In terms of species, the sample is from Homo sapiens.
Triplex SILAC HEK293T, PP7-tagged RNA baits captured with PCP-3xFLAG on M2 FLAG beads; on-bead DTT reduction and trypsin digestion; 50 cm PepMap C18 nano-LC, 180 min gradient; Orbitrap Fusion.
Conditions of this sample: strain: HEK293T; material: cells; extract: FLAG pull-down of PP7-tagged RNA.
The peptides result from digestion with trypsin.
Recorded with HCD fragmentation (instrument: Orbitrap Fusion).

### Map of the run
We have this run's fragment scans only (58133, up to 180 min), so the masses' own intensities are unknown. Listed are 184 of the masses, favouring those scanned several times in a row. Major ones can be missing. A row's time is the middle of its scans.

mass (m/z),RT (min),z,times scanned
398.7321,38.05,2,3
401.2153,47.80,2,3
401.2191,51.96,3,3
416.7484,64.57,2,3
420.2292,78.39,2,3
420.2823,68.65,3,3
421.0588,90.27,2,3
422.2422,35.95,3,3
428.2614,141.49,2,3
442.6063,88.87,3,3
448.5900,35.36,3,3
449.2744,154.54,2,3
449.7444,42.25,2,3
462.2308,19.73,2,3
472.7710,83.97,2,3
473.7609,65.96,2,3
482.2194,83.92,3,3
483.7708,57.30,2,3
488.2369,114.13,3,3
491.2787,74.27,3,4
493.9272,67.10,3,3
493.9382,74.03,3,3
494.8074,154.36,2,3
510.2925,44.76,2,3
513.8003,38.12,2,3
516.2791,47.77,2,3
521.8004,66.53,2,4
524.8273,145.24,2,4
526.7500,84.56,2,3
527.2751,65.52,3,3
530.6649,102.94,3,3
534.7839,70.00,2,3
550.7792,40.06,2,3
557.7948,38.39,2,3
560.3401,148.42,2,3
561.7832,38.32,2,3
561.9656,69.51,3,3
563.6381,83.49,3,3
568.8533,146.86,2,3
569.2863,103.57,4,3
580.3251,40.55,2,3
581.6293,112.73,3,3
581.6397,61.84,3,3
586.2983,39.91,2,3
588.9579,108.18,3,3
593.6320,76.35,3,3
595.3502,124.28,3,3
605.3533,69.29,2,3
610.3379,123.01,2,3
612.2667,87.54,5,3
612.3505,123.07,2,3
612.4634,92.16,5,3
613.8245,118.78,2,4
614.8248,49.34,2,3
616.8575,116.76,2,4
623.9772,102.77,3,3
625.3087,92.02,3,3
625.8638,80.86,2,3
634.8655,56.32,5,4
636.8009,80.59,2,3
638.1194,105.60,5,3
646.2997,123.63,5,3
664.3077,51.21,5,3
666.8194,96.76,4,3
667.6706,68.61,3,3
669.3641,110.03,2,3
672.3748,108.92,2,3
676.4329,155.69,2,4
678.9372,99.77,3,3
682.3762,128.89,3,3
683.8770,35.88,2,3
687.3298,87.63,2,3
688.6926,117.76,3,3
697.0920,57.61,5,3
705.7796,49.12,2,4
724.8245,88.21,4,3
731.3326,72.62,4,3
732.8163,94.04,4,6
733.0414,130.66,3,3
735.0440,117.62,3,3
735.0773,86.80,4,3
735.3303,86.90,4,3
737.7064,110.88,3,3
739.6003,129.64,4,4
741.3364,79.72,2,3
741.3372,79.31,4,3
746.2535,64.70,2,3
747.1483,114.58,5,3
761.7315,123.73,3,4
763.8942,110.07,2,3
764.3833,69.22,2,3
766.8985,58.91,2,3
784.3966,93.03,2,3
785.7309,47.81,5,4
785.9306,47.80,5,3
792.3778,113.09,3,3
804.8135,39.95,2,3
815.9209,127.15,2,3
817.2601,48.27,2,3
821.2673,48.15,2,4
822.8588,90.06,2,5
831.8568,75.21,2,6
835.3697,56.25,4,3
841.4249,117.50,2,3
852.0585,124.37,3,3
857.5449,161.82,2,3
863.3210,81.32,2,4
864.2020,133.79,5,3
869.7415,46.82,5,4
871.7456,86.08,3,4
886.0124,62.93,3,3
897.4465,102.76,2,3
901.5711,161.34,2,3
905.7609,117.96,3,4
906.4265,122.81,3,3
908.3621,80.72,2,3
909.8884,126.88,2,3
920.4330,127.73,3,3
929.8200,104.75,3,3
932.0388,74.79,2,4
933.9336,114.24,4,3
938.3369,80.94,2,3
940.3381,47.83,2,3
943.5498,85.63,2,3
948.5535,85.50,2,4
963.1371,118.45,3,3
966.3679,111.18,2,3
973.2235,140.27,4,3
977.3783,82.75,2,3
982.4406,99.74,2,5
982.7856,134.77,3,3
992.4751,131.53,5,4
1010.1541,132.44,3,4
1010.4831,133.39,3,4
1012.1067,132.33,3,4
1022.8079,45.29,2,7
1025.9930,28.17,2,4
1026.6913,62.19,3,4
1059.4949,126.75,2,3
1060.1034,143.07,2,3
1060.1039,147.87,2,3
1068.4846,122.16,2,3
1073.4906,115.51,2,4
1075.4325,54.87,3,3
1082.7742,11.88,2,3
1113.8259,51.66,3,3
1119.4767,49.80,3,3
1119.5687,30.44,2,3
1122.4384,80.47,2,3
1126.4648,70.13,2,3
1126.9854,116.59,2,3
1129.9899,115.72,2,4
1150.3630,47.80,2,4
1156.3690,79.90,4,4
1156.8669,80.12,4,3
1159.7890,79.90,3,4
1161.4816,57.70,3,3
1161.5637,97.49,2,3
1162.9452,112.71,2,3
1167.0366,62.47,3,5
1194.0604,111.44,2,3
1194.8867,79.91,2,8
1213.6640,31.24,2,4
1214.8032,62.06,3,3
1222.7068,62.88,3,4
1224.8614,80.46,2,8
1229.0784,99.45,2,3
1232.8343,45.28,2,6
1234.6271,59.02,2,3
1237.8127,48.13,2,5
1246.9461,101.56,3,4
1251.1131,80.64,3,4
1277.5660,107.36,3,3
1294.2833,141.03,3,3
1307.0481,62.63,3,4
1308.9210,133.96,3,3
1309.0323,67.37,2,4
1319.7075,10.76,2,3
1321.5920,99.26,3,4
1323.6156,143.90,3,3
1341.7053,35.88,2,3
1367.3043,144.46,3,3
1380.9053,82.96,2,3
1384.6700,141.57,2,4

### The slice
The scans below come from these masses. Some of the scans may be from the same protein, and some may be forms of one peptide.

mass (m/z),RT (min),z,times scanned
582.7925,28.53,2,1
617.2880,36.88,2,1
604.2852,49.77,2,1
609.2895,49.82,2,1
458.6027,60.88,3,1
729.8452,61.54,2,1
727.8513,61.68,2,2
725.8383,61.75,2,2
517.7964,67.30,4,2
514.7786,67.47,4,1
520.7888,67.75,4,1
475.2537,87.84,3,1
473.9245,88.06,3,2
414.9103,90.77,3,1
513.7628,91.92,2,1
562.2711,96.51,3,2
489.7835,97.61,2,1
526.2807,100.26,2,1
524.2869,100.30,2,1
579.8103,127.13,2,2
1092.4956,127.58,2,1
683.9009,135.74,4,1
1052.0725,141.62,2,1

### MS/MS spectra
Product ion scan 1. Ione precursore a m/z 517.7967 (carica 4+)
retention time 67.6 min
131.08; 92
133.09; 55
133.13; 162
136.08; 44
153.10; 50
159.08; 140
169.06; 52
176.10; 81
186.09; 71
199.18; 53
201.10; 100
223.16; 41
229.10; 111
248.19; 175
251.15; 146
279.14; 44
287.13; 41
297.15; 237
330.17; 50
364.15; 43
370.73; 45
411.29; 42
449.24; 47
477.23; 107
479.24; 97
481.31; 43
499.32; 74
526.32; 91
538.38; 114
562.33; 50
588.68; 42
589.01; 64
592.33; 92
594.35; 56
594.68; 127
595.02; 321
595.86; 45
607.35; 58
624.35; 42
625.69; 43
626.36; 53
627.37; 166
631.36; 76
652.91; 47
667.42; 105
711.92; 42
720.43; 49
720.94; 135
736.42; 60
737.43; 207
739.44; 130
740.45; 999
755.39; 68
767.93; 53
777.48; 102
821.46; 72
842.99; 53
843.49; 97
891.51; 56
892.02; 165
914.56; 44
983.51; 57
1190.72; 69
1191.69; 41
Ions assigned: 131.08 a2, 133.13 y1-18, 136.08 imm. Y, 159.08 b2, 248.19 y2, 287.13 b3, 479.24 int PMIH, 538.38 y5, 562.33 y14(3+), 592.33 int PMIHI, 594.68 y15(3+), 595.86 y10(2+), 667.42 y6, 711.92 y12-18(2+), 720.94 y12(2+), 755.39 int PMIHIY, 777.48 y13(2+), 842.99 y14(2+), 843.49 y14(2+)+i, 891.51 y15(2+), 914.56 y8, 1190.72 y10
Top hit: TGQPMIHIYLDK[Label:2H(4)]ETGK[Label:2H(4)]PK[Label:2H(4)]
Assignment confidence: 99%
Source protein: RNA-binding protein EWS (EWSR1, Q01844)

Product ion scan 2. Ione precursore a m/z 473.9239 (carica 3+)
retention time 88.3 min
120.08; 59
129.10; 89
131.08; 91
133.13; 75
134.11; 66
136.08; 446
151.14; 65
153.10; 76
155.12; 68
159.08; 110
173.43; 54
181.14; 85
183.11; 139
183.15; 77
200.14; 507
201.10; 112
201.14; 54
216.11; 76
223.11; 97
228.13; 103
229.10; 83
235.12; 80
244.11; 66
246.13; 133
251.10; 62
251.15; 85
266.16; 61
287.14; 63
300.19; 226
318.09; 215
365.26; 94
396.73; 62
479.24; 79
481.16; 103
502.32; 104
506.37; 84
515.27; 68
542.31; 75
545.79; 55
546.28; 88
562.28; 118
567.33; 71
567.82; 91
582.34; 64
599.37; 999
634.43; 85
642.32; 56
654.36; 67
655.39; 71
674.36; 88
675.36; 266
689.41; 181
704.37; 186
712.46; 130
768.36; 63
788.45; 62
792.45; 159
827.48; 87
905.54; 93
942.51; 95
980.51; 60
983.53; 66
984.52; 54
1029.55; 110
Compared with scan 1, the neutral mass is about 648.41 Da lighter. The peaks in common include that scan's b2 and b3. Moved by the same mass, divided by the ion's charge: that scan's y10 to 542.31 (y4 here), y12(2+) to 396.73 (y6(2+) here).
Ions assigned: 131.08 a2, 133.13 y1-18, 134.11 y1-17, 136.08 imm. Y, 151.14 y1, 159.08 b2, 266.16 y2, 287.14 b3, 396.73 y6(2+), 542.31 y4, 567.33 y9(2+), 655.39 y5, 792.45 y6, 905.54 y7
Top hit: TGQPMIHIYLDK[Label:2H(4)]
Assignment confidence: 90%
Source protein: RNA-binding protein EWS (EWSR1, Q01844)

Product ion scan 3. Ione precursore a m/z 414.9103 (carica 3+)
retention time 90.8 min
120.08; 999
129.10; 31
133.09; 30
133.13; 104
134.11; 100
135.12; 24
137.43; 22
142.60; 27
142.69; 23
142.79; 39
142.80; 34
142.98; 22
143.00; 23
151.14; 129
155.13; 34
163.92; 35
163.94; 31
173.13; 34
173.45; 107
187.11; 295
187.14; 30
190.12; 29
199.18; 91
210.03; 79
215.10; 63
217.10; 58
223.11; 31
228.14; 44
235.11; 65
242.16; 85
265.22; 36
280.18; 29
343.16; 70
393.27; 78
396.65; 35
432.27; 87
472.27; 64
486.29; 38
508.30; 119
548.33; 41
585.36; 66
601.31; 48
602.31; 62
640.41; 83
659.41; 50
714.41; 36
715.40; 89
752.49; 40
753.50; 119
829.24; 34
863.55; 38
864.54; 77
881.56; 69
Ions assigned: 120.08 imm. F, 133.13 y1-18, 134.11 y1-17, 151.14 y1, 187.11 int DV-28, 215.10 int DV, 228.14 int VQ, 235.11 a2, 280.18 y2, 343.16 int DVQ, 393.27 y3, 432.27 y7-18(2+), 508.30 y4, 548.33 y9(2+), 640.41 y5, 753.50 y6, 863.55 y7-18, 864.54 y7-17, 881.56 y7
Top hit: FDVQLK[Label:2H(4)]DLEK[Label:2H(4)]
Assignment confidence: 99%
Source protein: Small ribosomal subunit protein uS8 (RPS15A, P62244)

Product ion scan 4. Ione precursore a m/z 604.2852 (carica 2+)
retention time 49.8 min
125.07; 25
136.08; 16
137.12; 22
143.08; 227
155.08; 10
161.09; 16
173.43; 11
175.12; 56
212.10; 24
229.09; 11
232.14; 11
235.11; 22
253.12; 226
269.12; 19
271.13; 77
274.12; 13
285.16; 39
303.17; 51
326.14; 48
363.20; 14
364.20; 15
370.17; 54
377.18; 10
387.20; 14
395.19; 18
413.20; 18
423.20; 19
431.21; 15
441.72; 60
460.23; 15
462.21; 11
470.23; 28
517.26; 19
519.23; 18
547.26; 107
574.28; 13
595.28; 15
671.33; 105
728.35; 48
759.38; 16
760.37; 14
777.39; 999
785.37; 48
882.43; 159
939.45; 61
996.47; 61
Ions assigned: 175.12 y1, 212.10 b3, 232.14 y2, 269.12 b4, 326.14 b5, 423.20 b6, 441.72 y10(2+), 460.23 y4, 462.21 b7-18, 470.23 y11(2+), 517.26 y5, 519.23 b8-18, 547.26 y13(2+), 574.28 y6, 595.28 precursor-18(2+), 671.33 y7, 728.35 y8, 785.37 y9, 882.43 y10, 939.45 y11, 996.47 y12
Top hit: GGPGGPGGPGGPMGR
Assignment confidence: 99%
Source protein: RNA-binding protein EWS (EWSR1, Q01844)

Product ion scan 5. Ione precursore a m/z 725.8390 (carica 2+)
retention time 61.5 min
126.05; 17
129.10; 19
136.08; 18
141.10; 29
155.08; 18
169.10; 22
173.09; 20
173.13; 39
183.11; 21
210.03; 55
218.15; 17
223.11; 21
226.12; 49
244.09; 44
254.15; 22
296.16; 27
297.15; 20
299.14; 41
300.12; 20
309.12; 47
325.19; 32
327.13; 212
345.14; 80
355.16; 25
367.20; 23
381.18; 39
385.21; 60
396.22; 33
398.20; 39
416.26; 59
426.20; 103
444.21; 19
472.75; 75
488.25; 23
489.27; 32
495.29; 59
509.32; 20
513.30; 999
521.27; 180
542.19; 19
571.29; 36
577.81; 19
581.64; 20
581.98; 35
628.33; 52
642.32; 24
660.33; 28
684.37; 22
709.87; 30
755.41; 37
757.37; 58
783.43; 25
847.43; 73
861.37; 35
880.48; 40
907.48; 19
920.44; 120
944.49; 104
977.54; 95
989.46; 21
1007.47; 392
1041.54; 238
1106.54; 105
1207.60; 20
Ions assigned: 129.10 y1-18, 136.08 imm. Y, 155.08 int AT-18, 173.09 int AT, 218.15 y2, 244.09 b3, 296.16 int PPT, 327.13 b4-18, 345.14 b4, 367.20 int PPTA, 426.20 b5-18, 444.21 b5, 495.29 y5-18, 513.30 y5, 628.33 y6, 757.37 y7, 920.44 y8, 989.46 y9-18, 1007.47 y9, 1106.54 y10, 1207.60 y11
Top hit: GDATVSYEDPPTAK
Assignment confidence: 99%
Source protein: RNA-binding protein EWS (EWSR1, Q01844)

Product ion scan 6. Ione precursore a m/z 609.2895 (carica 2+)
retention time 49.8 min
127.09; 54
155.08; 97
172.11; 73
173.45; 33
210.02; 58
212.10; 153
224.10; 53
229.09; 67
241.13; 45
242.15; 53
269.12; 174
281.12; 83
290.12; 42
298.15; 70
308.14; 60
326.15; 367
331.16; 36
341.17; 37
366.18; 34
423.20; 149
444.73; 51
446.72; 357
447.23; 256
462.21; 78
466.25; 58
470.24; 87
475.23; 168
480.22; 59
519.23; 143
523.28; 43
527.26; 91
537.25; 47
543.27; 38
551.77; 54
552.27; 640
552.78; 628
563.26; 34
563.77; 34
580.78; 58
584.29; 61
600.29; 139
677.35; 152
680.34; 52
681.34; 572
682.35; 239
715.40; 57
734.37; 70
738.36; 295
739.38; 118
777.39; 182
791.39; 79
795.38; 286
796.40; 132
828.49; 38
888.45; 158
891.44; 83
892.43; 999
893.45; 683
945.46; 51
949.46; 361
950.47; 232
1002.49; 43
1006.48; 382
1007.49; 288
Compared with scan 4, the neutral mass is about 10.01 Da heavier. Shared peaks include that scan's b3, b4, b5 and b6. Shifted by that mass: that scan's y2 to 242.15, y4 to 470.24, y5 to 527.26, y6 to 584.29, y7 to 681.34.
Ions assigned: 127.09 int GP-28, 155.08 int GP, 212.10 b3, 241.13 a4, 242.15 y2, 269.12 b4, 298.15 a5, 308.14 b5-18, 326.15 b5, 341.17 y7(2+), 366.18 int PGGPG, 423.20 b6, 446.72 y10(2+), 462.21 b7-18, 470.24 y4, 475.23 y11(2+), 480.22 b7, 519.23 b8-18, 527.26 y5, 537.25 b8, 552.27 y13(2+), 580.78 y14(2+), 584.29 y6, 600.29 precursor-18(2+), 681.34 y7, 738.36 y8, 795.38 y9, 892.43 y10, 949.46 y11, 1006.48 y12
Top hit: GGPGGPGGPGGPMGR[Label:13C(6)15N(4)]
Assignment confidence: 99%
Source protein: RNA-binding protein EWS (EWSR1, Q01844)

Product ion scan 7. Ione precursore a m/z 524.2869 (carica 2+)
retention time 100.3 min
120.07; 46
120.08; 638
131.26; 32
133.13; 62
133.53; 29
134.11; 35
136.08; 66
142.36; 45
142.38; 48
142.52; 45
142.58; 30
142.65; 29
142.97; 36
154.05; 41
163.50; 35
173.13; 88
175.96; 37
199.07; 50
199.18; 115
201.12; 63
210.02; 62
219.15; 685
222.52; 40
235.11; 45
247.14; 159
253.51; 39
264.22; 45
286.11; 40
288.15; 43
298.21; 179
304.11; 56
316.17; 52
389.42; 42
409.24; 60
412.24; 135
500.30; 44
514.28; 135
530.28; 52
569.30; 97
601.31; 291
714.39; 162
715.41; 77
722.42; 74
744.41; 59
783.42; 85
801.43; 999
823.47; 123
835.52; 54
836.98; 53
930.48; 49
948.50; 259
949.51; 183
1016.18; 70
Ions assigned: 120.08 imm. F, 133.13 y1-18, 134.11 y1-17, 173.13 int SL-28, 201.12 int SL, 219.15 a2, 235.11 int FS, 247.14 b2, 286.11 int SSE-18, 288.15 int SLS, 298.21 y2, 304.11 int SSE, 316.17 b3-18, 409.24 y3-18, 514.28 y4, 601.31 y5, 714.39 y6, 783.42 y7-18, 801.43 y7, 930.48 y8-18, 948.50 y8
Top hit: VFSLSSEFK[Label:2H(4)]
Assignment confidence: 99%
Source protein: U5 small nuclear ribonucleoprotein 200 kDa helicase (SNRNP200, O75643)

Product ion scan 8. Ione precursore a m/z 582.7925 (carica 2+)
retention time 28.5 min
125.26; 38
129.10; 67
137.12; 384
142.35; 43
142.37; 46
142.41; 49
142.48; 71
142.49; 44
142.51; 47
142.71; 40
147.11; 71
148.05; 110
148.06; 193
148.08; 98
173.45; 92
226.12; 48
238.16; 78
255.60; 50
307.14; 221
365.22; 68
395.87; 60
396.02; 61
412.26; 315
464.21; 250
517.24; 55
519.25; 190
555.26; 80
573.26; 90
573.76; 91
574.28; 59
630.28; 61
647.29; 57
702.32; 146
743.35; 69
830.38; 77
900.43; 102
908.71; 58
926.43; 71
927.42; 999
Ions assigned: 238.16 b2, 464.21 y7(2+), 574.28 precursor-17(2+), 702.32 y5, 830.38 y6, 927.42 y7
Top hit: TK[Label:13C(6)15N(2)]PQMQEER[Label:13C(6)15N(4)]
Assignment confidence: 30%
Source protein: U5 small nuclear ribonucleoprotein 200 kDa helicase (SNRNP200, O75643), if the peptide is right

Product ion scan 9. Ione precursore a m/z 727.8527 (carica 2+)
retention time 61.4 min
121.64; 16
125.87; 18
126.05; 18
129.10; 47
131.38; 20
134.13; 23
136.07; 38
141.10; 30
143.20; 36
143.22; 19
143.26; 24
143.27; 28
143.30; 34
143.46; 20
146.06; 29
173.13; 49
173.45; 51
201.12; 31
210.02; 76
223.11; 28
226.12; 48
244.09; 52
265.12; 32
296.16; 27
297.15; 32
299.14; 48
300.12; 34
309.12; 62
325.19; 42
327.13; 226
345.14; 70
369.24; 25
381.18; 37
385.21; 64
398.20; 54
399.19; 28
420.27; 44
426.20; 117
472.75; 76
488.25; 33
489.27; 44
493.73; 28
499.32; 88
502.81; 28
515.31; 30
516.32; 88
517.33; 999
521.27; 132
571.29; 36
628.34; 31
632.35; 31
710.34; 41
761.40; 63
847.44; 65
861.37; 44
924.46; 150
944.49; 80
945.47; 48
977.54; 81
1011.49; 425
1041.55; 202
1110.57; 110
Compared with scan 5, the neutral mass is about 4.03 Da heavier. The peaks in common include that scan's b3 and b4. Shifted by that mass: scan 5's y5 to 517.33, y6 to 632.35, y7 to 761.40, y8 to 924.46, y9 to 1011.49.
Ions assigned: 136.07 imm. Y, 173.13 int TV-28, 201.12 int TV, 244.09 b3, 296.16 int PPT, 327.13 b4-18, 345.14 b4, 420.27 y4, 426.20 b5-18, 499.32 y5-18, 517.33 y5, 632.35 y6, 761.40 y7, 924.46 y8, 1011.49 y9, 1110.57 y10
Top hit: GDATVSYEDPPTAK[Label:2H(4)]
Assignment confidence: 99%
Source protein: RNA-binding protein EWS (EWSR1, Q01844)

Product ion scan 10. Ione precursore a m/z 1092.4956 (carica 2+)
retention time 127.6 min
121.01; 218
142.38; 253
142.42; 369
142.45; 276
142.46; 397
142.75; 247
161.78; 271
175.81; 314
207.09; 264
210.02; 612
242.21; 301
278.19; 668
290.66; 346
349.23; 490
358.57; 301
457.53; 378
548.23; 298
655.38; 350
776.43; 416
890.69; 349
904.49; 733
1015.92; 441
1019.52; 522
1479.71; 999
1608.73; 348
Ions assigned: 278.19 y2, 349.23 y3, 776.43 y8, 904.49 y9, 1019.52 y10, 1479.71 y14, 1608.73 y15
Top hit: MDTDLETMDLDQGGEALAPR[Label:13C(6)]
Assignment confidence: 90%
Source protein: U5 small nuclear ribonucleoprotein 200 kDa helicase (SNRNP200, O75643)

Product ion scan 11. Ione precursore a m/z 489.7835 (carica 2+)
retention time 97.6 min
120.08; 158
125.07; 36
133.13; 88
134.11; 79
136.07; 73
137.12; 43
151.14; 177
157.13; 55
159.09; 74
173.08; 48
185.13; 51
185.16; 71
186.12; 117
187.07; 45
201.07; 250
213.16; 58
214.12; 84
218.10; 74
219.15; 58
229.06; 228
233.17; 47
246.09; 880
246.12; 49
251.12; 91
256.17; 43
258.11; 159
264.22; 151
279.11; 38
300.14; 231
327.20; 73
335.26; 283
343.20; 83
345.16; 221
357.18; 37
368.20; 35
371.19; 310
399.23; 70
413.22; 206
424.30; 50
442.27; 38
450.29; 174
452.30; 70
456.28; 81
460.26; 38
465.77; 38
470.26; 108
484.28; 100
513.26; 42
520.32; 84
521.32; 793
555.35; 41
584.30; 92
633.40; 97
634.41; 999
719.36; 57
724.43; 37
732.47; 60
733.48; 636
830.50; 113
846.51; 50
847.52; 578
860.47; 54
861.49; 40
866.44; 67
Ions assigned: 133.13 y1-18, 134.11 y1-17, 151.14 y1, 157.13 int LA-28, 185.13 int LA, 185.16 int VL-28, 186.12 int NV-28, 187.07 int AD, 213.16 int VL, 214.12 int NV, 218.10 a2, 229.06 b2-17, 246.09 b2, 258.11 int ADA, 264.22 y2, 327.20 int NVL, 335.26 y3, 345.16 b3, 371.19 int LADA, 399.23 int VLAD, 450.29 y4, 521.32 y5, 634.41 y6, 733.48 y7, 830.50 y8-17, 847.52 y8
Top hit: MNVLADALK[Label:2H(4)]
Assignment confidence: 99%
Source protein: Small ribosomal subunit protein uS8 (RPS15A, P62244)

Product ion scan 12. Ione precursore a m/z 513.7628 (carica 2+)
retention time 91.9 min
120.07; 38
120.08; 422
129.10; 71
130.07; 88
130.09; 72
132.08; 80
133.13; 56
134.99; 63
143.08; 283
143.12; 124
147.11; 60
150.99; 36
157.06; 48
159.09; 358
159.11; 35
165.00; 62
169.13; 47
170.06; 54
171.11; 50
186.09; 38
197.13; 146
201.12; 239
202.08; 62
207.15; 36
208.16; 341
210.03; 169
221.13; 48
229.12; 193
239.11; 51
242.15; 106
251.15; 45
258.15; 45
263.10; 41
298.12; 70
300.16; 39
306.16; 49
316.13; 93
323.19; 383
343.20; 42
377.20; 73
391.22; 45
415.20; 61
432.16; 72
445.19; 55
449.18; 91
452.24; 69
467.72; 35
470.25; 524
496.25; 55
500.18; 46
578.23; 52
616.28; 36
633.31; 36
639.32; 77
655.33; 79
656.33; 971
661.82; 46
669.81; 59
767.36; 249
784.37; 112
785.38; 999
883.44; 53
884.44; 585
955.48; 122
Ions assigned: 120.08 imm. F, 133.13 y1-18, 143.08 b2, 143.12 int AV-28, 159.09 imm. W, 171.11 int AV, 201.12 int VE-28, 208.16 y2, 229.12 int VE, 242.15 b3, 263.10 int FD, 298.12 int EW-18, 300.16 int AVE, 306.16 y3-17, 316.13 int EW, 323.19 y3, 415.20 int VEW, 449.18 int WFD, 452.24 y4-18, 470.25 y4, 656.33 y5, 767.36 y6-18, 785.38 y6, 884.44 y7, 955.48 y8
Top hit: AAVEWFDGK[Label:2H(4)]
Assignment confidence: 99%
Source protein: RNA-binding protein EWS (EWSR1, Q01844)

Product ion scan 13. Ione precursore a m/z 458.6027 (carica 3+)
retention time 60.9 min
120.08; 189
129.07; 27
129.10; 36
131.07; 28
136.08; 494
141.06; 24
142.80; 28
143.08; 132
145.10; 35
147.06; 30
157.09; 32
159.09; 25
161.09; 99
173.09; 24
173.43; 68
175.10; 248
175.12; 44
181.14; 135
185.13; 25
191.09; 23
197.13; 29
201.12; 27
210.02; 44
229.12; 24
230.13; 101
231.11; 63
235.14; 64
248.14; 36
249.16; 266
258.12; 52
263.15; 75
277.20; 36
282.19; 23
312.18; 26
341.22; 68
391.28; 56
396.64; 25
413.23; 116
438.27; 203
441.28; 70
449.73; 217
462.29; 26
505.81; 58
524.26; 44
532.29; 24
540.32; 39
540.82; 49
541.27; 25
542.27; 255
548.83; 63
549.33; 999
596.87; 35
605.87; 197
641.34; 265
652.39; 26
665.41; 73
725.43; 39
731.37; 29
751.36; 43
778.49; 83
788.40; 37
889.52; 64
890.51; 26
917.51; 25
Ions assigned: 136.08 imm. Y, 181.14 y1, 201.12 int IS, 249.16 a2, 277.20 y4(2+), 391.28 y3, 462.29 y7(2+), 505.81 y8(2+), 540.32 y9-18(2+), 540.82 y9-17(2+), 549.33 y9(2+), 596.87 y10-18(2+), 605.87 y10(2+), 665.41 y5-17, 778.49 y6-17
Top hit: YISSQIER[Label:13C(6)]PIR[Label:13C(6)]
Assignment confidence: 99%
Source protein: U5 small nuclear ribonucleoprotein 200 kDa helicase (SNRNP200, O75643)

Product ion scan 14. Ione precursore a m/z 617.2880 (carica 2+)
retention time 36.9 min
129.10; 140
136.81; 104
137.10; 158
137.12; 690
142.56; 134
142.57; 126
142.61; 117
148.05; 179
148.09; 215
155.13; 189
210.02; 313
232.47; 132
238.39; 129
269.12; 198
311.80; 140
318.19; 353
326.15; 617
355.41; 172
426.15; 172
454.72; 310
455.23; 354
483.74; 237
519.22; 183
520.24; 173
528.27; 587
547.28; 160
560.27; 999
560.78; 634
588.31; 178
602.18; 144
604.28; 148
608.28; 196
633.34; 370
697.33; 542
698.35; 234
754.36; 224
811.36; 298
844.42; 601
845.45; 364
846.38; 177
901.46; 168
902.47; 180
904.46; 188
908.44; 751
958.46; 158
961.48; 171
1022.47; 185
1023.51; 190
Compared with scan 6, the neutral mass is about 16.00 Da heavier. The peaks in common include that scan's b4 and b5. Shifted by that mass, divided by the ion's charge: scan 6's y7 to 697.33, y8 to 754.36, y10 to 908.44, y10(2+) to 454.72, y12 to 1022.47.
Ions assigned: 269.12 b4, 326.15 b5, 454.72 y10(2+), 519.22 b8-18, 528.27 y13-64(2+), 560.27 y13(2+), 608.28 precursor-18(2+), 633.34 y7-64, 697.33 y7, 754.36 y8, 908.44 y10, 1022.47 y12
Top hit: GGPGGPGGPGGPM[Oxidation]GR[Label:13C(6)15N(4)]
Assignment confidence: 65%
Alternative assignments: GGPGGPGGP[Oxidation]GGPMGR[Label:13C(6)15N(4)] (prob. 30%)
Source protein: RNA-binding protein EWS (EWSR1, Q01844)

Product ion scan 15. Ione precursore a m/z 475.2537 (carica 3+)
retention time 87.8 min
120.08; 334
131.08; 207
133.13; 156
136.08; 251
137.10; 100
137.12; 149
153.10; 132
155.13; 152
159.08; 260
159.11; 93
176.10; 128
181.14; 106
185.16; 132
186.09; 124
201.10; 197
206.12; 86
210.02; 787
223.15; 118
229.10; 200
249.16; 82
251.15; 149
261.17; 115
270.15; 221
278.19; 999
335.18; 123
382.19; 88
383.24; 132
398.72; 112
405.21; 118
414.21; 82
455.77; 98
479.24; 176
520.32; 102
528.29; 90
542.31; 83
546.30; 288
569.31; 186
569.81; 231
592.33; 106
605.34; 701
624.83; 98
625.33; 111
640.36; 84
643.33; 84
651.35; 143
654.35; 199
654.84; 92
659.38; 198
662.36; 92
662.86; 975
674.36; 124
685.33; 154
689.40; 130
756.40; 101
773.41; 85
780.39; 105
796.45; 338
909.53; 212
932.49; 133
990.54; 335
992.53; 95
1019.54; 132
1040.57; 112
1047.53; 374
Relative to scan 2, this peptide measures about 3.99 Da heavier. Recurring here: scan 2's b2. Shifted by that mass: that scan's y1 to 155.13, y2 to 270.15, y4 to 546.30, y5 to 659.38, y6 to 796.45.
Ions assigned: 131.08 a2, 136.08 imm. Y, 137.12 y1-18, 155.13 y1, 159.08 b2, 270.15 y2, 382.19 int MIH, 383.24 y3, 398.72 y6(2+), 414.21 int HIY, 479.24 int PMIH, 528.29 y4-18, 546.30 y4, 569.31 y9(2+), 569.81 y9(2+)+i, 592.33 int PMIHI, 624.83 y10-17(2+), 625.33 y10-17(2+)+i, 659.38 y5, 796.45 y6, 909.53 y7, 1040.57 y8
Top hit: TGQPMIHIYLDK[Label:13C(6)15N(2)]
Assignment confidence: 99%
Source protein: RNA-binding protein EWS (EWSR1, Q01844)

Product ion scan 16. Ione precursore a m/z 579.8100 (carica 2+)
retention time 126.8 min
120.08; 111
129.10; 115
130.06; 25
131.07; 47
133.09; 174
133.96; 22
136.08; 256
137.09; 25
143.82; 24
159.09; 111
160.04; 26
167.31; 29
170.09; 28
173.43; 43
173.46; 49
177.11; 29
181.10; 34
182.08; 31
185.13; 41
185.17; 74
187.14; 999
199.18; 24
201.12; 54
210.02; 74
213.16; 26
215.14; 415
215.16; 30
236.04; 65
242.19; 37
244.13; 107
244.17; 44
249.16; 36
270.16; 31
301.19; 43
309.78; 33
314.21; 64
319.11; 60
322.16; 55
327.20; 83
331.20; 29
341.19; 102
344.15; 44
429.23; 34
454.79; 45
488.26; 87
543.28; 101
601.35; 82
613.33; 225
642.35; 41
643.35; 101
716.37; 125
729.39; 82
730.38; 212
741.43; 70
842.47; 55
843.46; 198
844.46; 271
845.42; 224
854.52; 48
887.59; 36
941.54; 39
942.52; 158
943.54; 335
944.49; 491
Ions assigned: 120.08 imm. F, 185.17 int LV-28, 187.14 a2, 213.16 int LV, 215.14 b2, 270.16 y2, 314.21 b3, 341.19 y3, 344.15 int VED, 488.26 y4, 601.35 y5, 716.37 y6, 845.42 y7, 944.49 y8
Top hit: TLVEDLFADK[Label:13C(6)15N(2)]
Assignment confidence: 99%
Source protein: U5 small nuclear ribonucleoprotein 200 kDa helicase (SNRNP200, O75643)

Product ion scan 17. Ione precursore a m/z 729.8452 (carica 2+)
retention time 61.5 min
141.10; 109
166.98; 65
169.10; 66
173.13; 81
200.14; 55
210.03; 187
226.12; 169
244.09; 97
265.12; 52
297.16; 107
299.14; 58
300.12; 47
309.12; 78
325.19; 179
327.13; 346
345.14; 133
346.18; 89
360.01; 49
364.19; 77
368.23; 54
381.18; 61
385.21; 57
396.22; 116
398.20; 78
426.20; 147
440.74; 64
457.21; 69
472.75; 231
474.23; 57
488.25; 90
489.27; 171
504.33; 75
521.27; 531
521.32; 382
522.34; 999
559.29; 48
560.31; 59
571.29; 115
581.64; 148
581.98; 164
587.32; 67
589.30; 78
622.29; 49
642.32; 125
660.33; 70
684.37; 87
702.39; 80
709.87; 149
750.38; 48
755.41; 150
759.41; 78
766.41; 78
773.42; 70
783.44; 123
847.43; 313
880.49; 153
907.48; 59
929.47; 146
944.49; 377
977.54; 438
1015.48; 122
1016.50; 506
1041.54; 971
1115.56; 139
Relative to scan 5, the neutral mass is about 8.01 Da heavier. Recurring here: scan 5's b3 and b4. Moved by the same mass: that scan's y5 to 521.32, y9 to 1015.48.
Ions assigned: 244.09 b3, 327.13 b4-18, 345.14 b4, 426.20 b5-18, 521.32 y5, 1015.48 y9
Top hit: GDATVSYEDPPTAK[Label:13C(6)15N(2)]
Assignment confidence: 65%
Source protein: RNA-binding protein EWS (EWSR1, Q01844), if the peptide is right

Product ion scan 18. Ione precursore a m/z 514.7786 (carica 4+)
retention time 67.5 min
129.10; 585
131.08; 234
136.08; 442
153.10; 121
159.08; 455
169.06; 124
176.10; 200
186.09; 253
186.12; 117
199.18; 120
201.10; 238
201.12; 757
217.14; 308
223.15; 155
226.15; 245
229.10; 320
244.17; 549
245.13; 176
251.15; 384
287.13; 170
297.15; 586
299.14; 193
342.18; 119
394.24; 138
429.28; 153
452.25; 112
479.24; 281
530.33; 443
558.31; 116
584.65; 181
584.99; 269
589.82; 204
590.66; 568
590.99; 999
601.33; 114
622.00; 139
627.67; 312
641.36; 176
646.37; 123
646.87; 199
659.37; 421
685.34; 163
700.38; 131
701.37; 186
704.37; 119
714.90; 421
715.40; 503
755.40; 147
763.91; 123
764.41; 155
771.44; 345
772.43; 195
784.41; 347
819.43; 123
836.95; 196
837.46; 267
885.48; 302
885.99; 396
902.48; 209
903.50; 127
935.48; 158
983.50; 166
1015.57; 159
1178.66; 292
Relative to scan 1, the neutral mass is about 12.07 Da lighter. Recurring here: that scan's b2 and b3. Shifted by that mass, divided by the ion's charge: scan 1's y8 to 902.48, y10 to 1178.66, y10(2+) to 589.82, y12(2+) to 714.90, y13(2+) to 771.44.
Ions assigned: 129.10 y1-18, 131.08 a2, 136.08 imm. Y, 159.08 b2, 226.15 y2-18, 244.17 y2, 287.13 b3, 342.18 int PMI, 394.24 y7(2+), 429.28 y4, 479.24 int PMIH, 530.33 y5, 558.31 y14(3+), 589.82 y10(2+), 590.66 y15(3+), 590.99 y15(3+)+i, 641.36 y6-18, 646.37 y11(2+), 659.37 y6, 714.90 y12(2+), 715.40 y12(2+)+i, 771.44 y13(2+), 836.95 y14(2+), 885.48 y15(2+), 885.99 y15(2+)+i, 902.48 y8, 1015.57 y9, 1178.66 y10
Top hit: TGQPMIHIYLDKETGKPK
Assignment confidence: 99%
Source protein: RNA-binding protein EWS (EWSR1, Q01844)

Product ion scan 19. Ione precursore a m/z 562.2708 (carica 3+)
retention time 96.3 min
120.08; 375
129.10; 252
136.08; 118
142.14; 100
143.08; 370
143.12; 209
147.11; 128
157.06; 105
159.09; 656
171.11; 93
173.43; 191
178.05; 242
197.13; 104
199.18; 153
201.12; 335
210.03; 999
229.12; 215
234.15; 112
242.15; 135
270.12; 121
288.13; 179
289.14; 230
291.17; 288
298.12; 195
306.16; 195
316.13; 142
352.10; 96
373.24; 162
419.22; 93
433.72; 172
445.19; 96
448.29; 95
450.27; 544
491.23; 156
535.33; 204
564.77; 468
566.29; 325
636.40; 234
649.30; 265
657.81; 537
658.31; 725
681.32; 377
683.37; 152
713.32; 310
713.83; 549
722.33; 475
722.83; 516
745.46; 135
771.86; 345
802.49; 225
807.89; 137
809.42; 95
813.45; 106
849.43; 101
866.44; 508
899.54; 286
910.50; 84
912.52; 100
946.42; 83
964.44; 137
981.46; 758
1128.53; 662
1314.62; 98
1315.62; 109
Against scan 12, the neutral mass is about 658.28 Da heavier. The peaks in common include that scan's b2 and b3. Moved by the same mass: scan 12's y2 to 866.44 (y8 here), y3 to 981.46 (y9 here), y4 to 1128.53 (y10 here).
Ions assigned: 120.08 imm. F, 129.10 y1-18, 143.08 b2, 143.12 int AV-28, 147.11 y1, 159.09 imm. W, 171.11 int AV, 201.12 int VE-28, 229.12 int VE, 234.15 y2, 242.15 b3, 288.13 int EW-28, 291.17 y3, 298.12 int EW-18, 316.13 int EW, 419.22 y4, 433.72 y8(2+), 491.23 y9(2+), 564.77 y10(2+), 566.29 y5, 649.30 y11-17(2+), 657.81 y11(2+), 658.31 y11(2+)+i, 681.32 y6, 713.32 y12-18(2+), 722.33 y12(2+), 722.83 y12(2+)+i, 771.86 y13(2+), 809.42 y7, 866.44 y8, 964.44 y9-17, 981.46 y9, 1128.53 y10
Top hit: AAVEWFDGKDFQGSK
Assignment confidence: 99%
Source protein: RNA-binding protein EWS (EWSR1, Q01844)

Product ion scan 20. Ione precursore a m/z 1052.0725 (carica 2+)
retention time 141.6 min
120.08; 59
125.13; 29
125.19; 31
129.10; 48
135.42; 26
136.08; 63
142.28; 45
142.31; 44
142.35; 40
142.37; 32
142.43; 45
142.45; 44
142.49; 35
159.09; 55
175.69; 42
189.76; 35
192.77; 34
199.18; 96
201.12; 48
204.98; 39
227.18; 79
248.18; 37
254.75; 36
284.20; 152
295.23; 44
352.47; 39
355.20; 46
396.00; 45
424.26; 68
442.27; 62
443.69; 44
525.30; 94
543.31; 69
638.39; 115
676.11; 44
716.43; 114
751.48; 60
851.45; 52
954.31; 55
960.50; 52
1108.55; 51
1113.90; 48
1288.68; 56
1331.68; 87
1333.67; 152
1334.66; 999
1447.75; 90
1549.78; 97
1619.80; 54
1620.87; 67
Ions assigned: 120.08 imm. F, 136.08 imm. Y, 199.18 a2, 201.12 int LS, 227.18 b2, 284.20 b3, 638.39 b7-18, 716.43 y6, 751.48 b8-18, 960.50 y8, 1334.66 y11, 1447.75 y12
Top hit: LIGLSATLPNYEDVATFLR[Label:13C(6)15N(4)]
Assignment confidence: 90%
Source protein: U5 small nuclear ribonucleoprotein 200 kDa helicase (SNRNP200, O75643)

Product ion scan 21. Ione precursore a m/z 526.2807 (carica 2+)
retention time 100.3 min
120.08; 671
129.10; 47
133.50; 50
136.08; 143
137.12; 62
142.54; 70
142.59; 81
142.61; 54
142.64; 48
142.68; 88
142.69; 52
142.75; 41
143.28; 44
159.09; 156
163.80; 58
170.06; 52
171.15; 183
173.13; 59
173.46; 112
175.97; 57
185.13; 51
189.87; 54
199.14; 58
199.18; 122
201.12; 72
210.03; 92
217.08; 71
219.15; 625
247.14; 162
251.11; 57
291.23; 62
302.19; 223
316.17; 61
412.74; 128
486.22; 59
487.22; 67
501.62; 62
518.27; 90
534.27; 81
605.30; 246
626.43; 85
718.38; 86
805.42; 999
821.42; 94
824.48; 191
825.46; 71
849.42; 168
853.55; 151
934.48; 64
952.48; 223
Compared with scan 7, the neutral mass is about 3.99 Da heavier. Recurring here: scan 7's b2. Shifted by that mass: that scan's y2 to 302.19, y4 to 518.27, y5 to 605.30, y6 to 718.38, y7 to 805.42.
Ions assigned: 120.08 imm. F, 137.12 y1-18, 173.13 int SL-28, 201.12 int SL, 217.08 int SE, 219.15 a2, 247.14 b2, 302.19 y2, 316.17 b3-18, 518.27 y4, 605.30 y5, 718.38 y6, 805.42 y7, 934.48 y8-18, 952.48 y8
Top hit: VFSLSSEFK[Label:13C(6)15N(2)]
Assignment confidence: 99%
Source protein: U5 small nuclear ribonucleoprotein 200 kDa helicase (SNRNP200, O75643)

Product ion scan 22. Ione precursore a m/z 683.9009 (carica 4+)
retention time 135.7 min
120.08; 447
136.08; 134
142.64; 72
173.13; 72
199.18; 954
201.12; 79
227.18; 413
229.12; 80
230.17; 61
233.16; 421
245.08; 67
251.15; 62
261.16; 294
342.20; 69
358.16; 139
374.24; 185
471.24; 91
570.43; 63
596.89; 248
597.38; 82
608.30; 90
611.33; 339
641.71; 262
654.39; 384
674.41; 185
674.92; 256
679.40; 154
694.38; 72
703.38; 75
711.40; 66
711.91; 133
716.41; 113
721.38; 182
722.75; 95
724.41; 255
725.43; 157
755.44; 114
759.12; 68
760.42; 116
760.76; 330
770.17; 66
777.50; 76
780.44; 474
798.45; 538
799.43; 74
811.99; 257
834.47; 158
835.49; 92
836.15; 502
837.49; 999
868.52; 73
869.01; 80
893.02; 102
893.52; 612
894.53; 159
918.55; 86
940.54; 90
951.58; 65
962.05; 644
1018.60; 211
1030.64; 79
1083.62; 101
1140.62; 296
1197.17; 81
Ions assigned: 199.18 a2, 201.12 int LD-28, 227.18 b2, 229.12 int LD, 245.08 int DE, 251.15 int IH, 342.20 int ILD, 358.16 int LDE, 471.24 int ILDE, 596.89 y11(2+), 641.71 y17(3+), 654.39 y12(2+), 679.40 y18(3+), 711.91 y13(2+), 760.76 y20(3+), 777.50 y7, 780.44 y14(2+), 798.45 y21(3+), 836.15 y22(3+), 893.52 y16(2+), 962.05 y17(2+), 1018.60 y18(2+), 1030.64 y10, 1140.62 y20(2+), 1197.17 y21(2+)
Top hit: LIILDEIHLLHDDR[Label:13C(6)]GPVLEALVAR[Label:13C(6)]
Assignment confidence: 99%
Source protein: U5 small nuclear ribonucleoprotein 200 kDa helicase (SNRNP200, O75643)

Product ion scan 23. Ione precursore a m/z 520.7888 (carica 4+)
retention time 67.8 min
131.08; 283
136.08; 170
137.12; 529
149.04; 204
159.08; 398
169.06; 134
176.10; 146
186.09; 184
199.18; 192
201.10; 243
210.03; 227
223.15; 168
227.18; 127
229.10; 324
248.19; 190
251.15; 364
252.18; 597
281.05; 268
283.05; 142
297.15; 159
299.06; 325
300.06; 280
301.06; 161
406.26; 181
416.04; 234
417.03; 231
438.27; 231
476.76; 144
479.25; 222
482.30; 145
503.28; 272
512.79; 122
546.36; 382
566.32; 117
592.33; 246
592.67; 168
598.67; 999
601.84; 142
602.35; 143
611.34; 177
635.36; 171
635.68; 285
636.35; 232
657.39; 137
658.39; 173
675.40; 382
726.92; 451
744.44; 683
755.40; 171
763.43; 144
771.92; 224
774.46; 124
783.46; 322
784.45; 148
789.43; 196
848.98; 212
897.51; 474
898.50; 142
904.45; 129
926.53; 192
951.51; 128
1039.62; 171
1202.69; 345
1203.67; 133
Relative to scan 18, this peptide measures about 24.04 Da heavier. Recurring here: scan 18's b2. Moved by the same mass, divided by the ion's charge: that scan's y7(2+) to 406.26, y8 to 926.53, y9 to 1039.62, y10 to 1202.69, y10(2+) to 601.84.
Ions assigned: 131.08 a2, 136.08 imm. Y, 137.12 y1-18, 159.08 b2, 186.09 int GQ, 201.10 int PM-28, 223.15 y4(2+), 229.10 int PM, 251.15 int IH, 252.18 y2, 406.26 y7(2+), 479.25 int PMIH, 546.36 y5, 566.32 y14(3+), 592.33 int PMIHI, 598.67 y15(3+), 601.84 y10(2+), 602.35 y10(2+)+i, 657.39 y6-18, 658.39 y11(2+), 675.40 y6, 726.92 y12(2+), 774.46 y13-18(2+), 783.46 y13(2+), 848.98 y14(2+), 897.51 y15(2+), 926.53 y8, 1039.62 y9, 1202.69 y10
Top hit: TGQPMIHIYLDK[Label:13C(6)15N(2)]ETGK[Label:13C(6)15N(2)]PK[Label:13C(6)15N(2)]
Assignment confidence: 99%
Source protein: RNA-binding protein EWS (EWSR1, Q01844)

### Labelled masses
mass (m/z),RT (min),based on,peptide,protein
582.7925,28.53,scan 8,TK[Label:13C(6)15N(2)]PQMQEER[Label:13C(6)15N(4)] (only a guess),"SNRNP200, if the peptide is right"
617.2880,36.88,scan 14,GGPGGPGGPGGPM[Oxidation]GR[Label:13C(6)15N(4)] (site uncertain),EWSR1
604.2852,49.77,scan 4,GGPGGPGGPGGPMGR,EWSR1
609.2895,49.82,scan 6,GGPGGPGGPGGPMGR[Label:13C(6)15N(4)],EWSR1
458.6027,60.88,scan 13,YISSQIER[Label:13C(6)]PIR[Label:13C(6)],SNRNP200
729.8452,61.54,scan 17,GDATVSYEDPPTAK[Label:13C(6)15N(2)] (uncertain),"EWSR1, if the peptide is right"
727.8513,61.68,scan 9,GDATVSYEDPPTAK[Label:2H(4)],EWSR1
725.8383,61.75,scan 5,GDATVSYEDPPTAK,EWSR1
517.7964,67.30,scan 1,TGQPMIHIYLDK[Label:2H(4)]ETGK[Label:2H(4)]PK[Label:2H(4)],EWSR1
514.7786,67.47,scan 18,TGQPMIHIYLDKETGKPK,EWSR1
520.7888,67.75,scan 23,TGQPMIHIYLDK[Label:13C(6)15N(2)]ETGK[Label:13C(6)15N(2)]PK[Label:13C(6)15N(2)],EWSR1
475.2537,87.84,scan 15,TGQPMIHIYLDK[Label:13C(6)15N(2)],EWSR1
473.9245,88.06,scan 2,TGQPMIHIYLDK[Label:2H(4)],EWSR1
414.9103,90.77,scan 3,FDVQLK[Label:2H(4)]DLEK[Label:2H(4)],RPS15A
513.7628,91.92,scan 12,AAVEWFDGK[Label:2H(4)],EWSR1
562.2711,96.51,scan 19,AAVEWFDGKDFQGSK,EWSR1
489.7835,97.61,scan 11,MNVLADALK[Label:2H(4)],RPS15A
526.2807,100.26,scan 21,VFSLSSEFK[Label:13C(6)15N(2)],SNRNP200
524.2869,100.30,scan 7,VFSLSSEFK[Label:2H(4)],SNRNP200
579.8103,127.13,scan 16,TLVEDLFADK[Label:13C(6)15N(2)],SNRNP200
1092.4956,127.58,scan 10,MDTDLETMDLDQGGEALAPR[Label:13C(6)],SNRNP200
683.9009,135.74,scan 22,LIILDEIHLLHDDR[Label:13C(6)]GPVLEALVAR[Label:13C(6)],SNRNP200
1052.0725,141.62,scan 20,LIGLSATLPNYEDVATFLR[Label:13C(6)15N(4)],SNRNP200

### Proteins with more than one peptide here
- Scans 1, 2, 4, 5, 6, 9, 12, 14, 15, 18, 19 and 23: 6 peptides of RNA-binding protein EWS (EWSR1, Q01844). These scans cover residues 393-439 and 472-486 of its 656 residues. Scan 17 may belong here too.
- Scans 3 and 11: 2 peptides of Small ribosomal subunit protein uS8 (RPS15A, P62244). These scans cover residues 4-12 and 79-88 of its 130 residues.
- Scans 7, 10, 13, 16, 20, 21 and 22: 6 peptides of U5 small nuclear ribonucleoprotein 200 kDa helicase (SNRNP200, O75643). These scans cover residues 387-406, 611-634, 648-666, 795-804, 1017-1025 and 1476-1486 of its 2136 residues. Scan 8 may belong here too.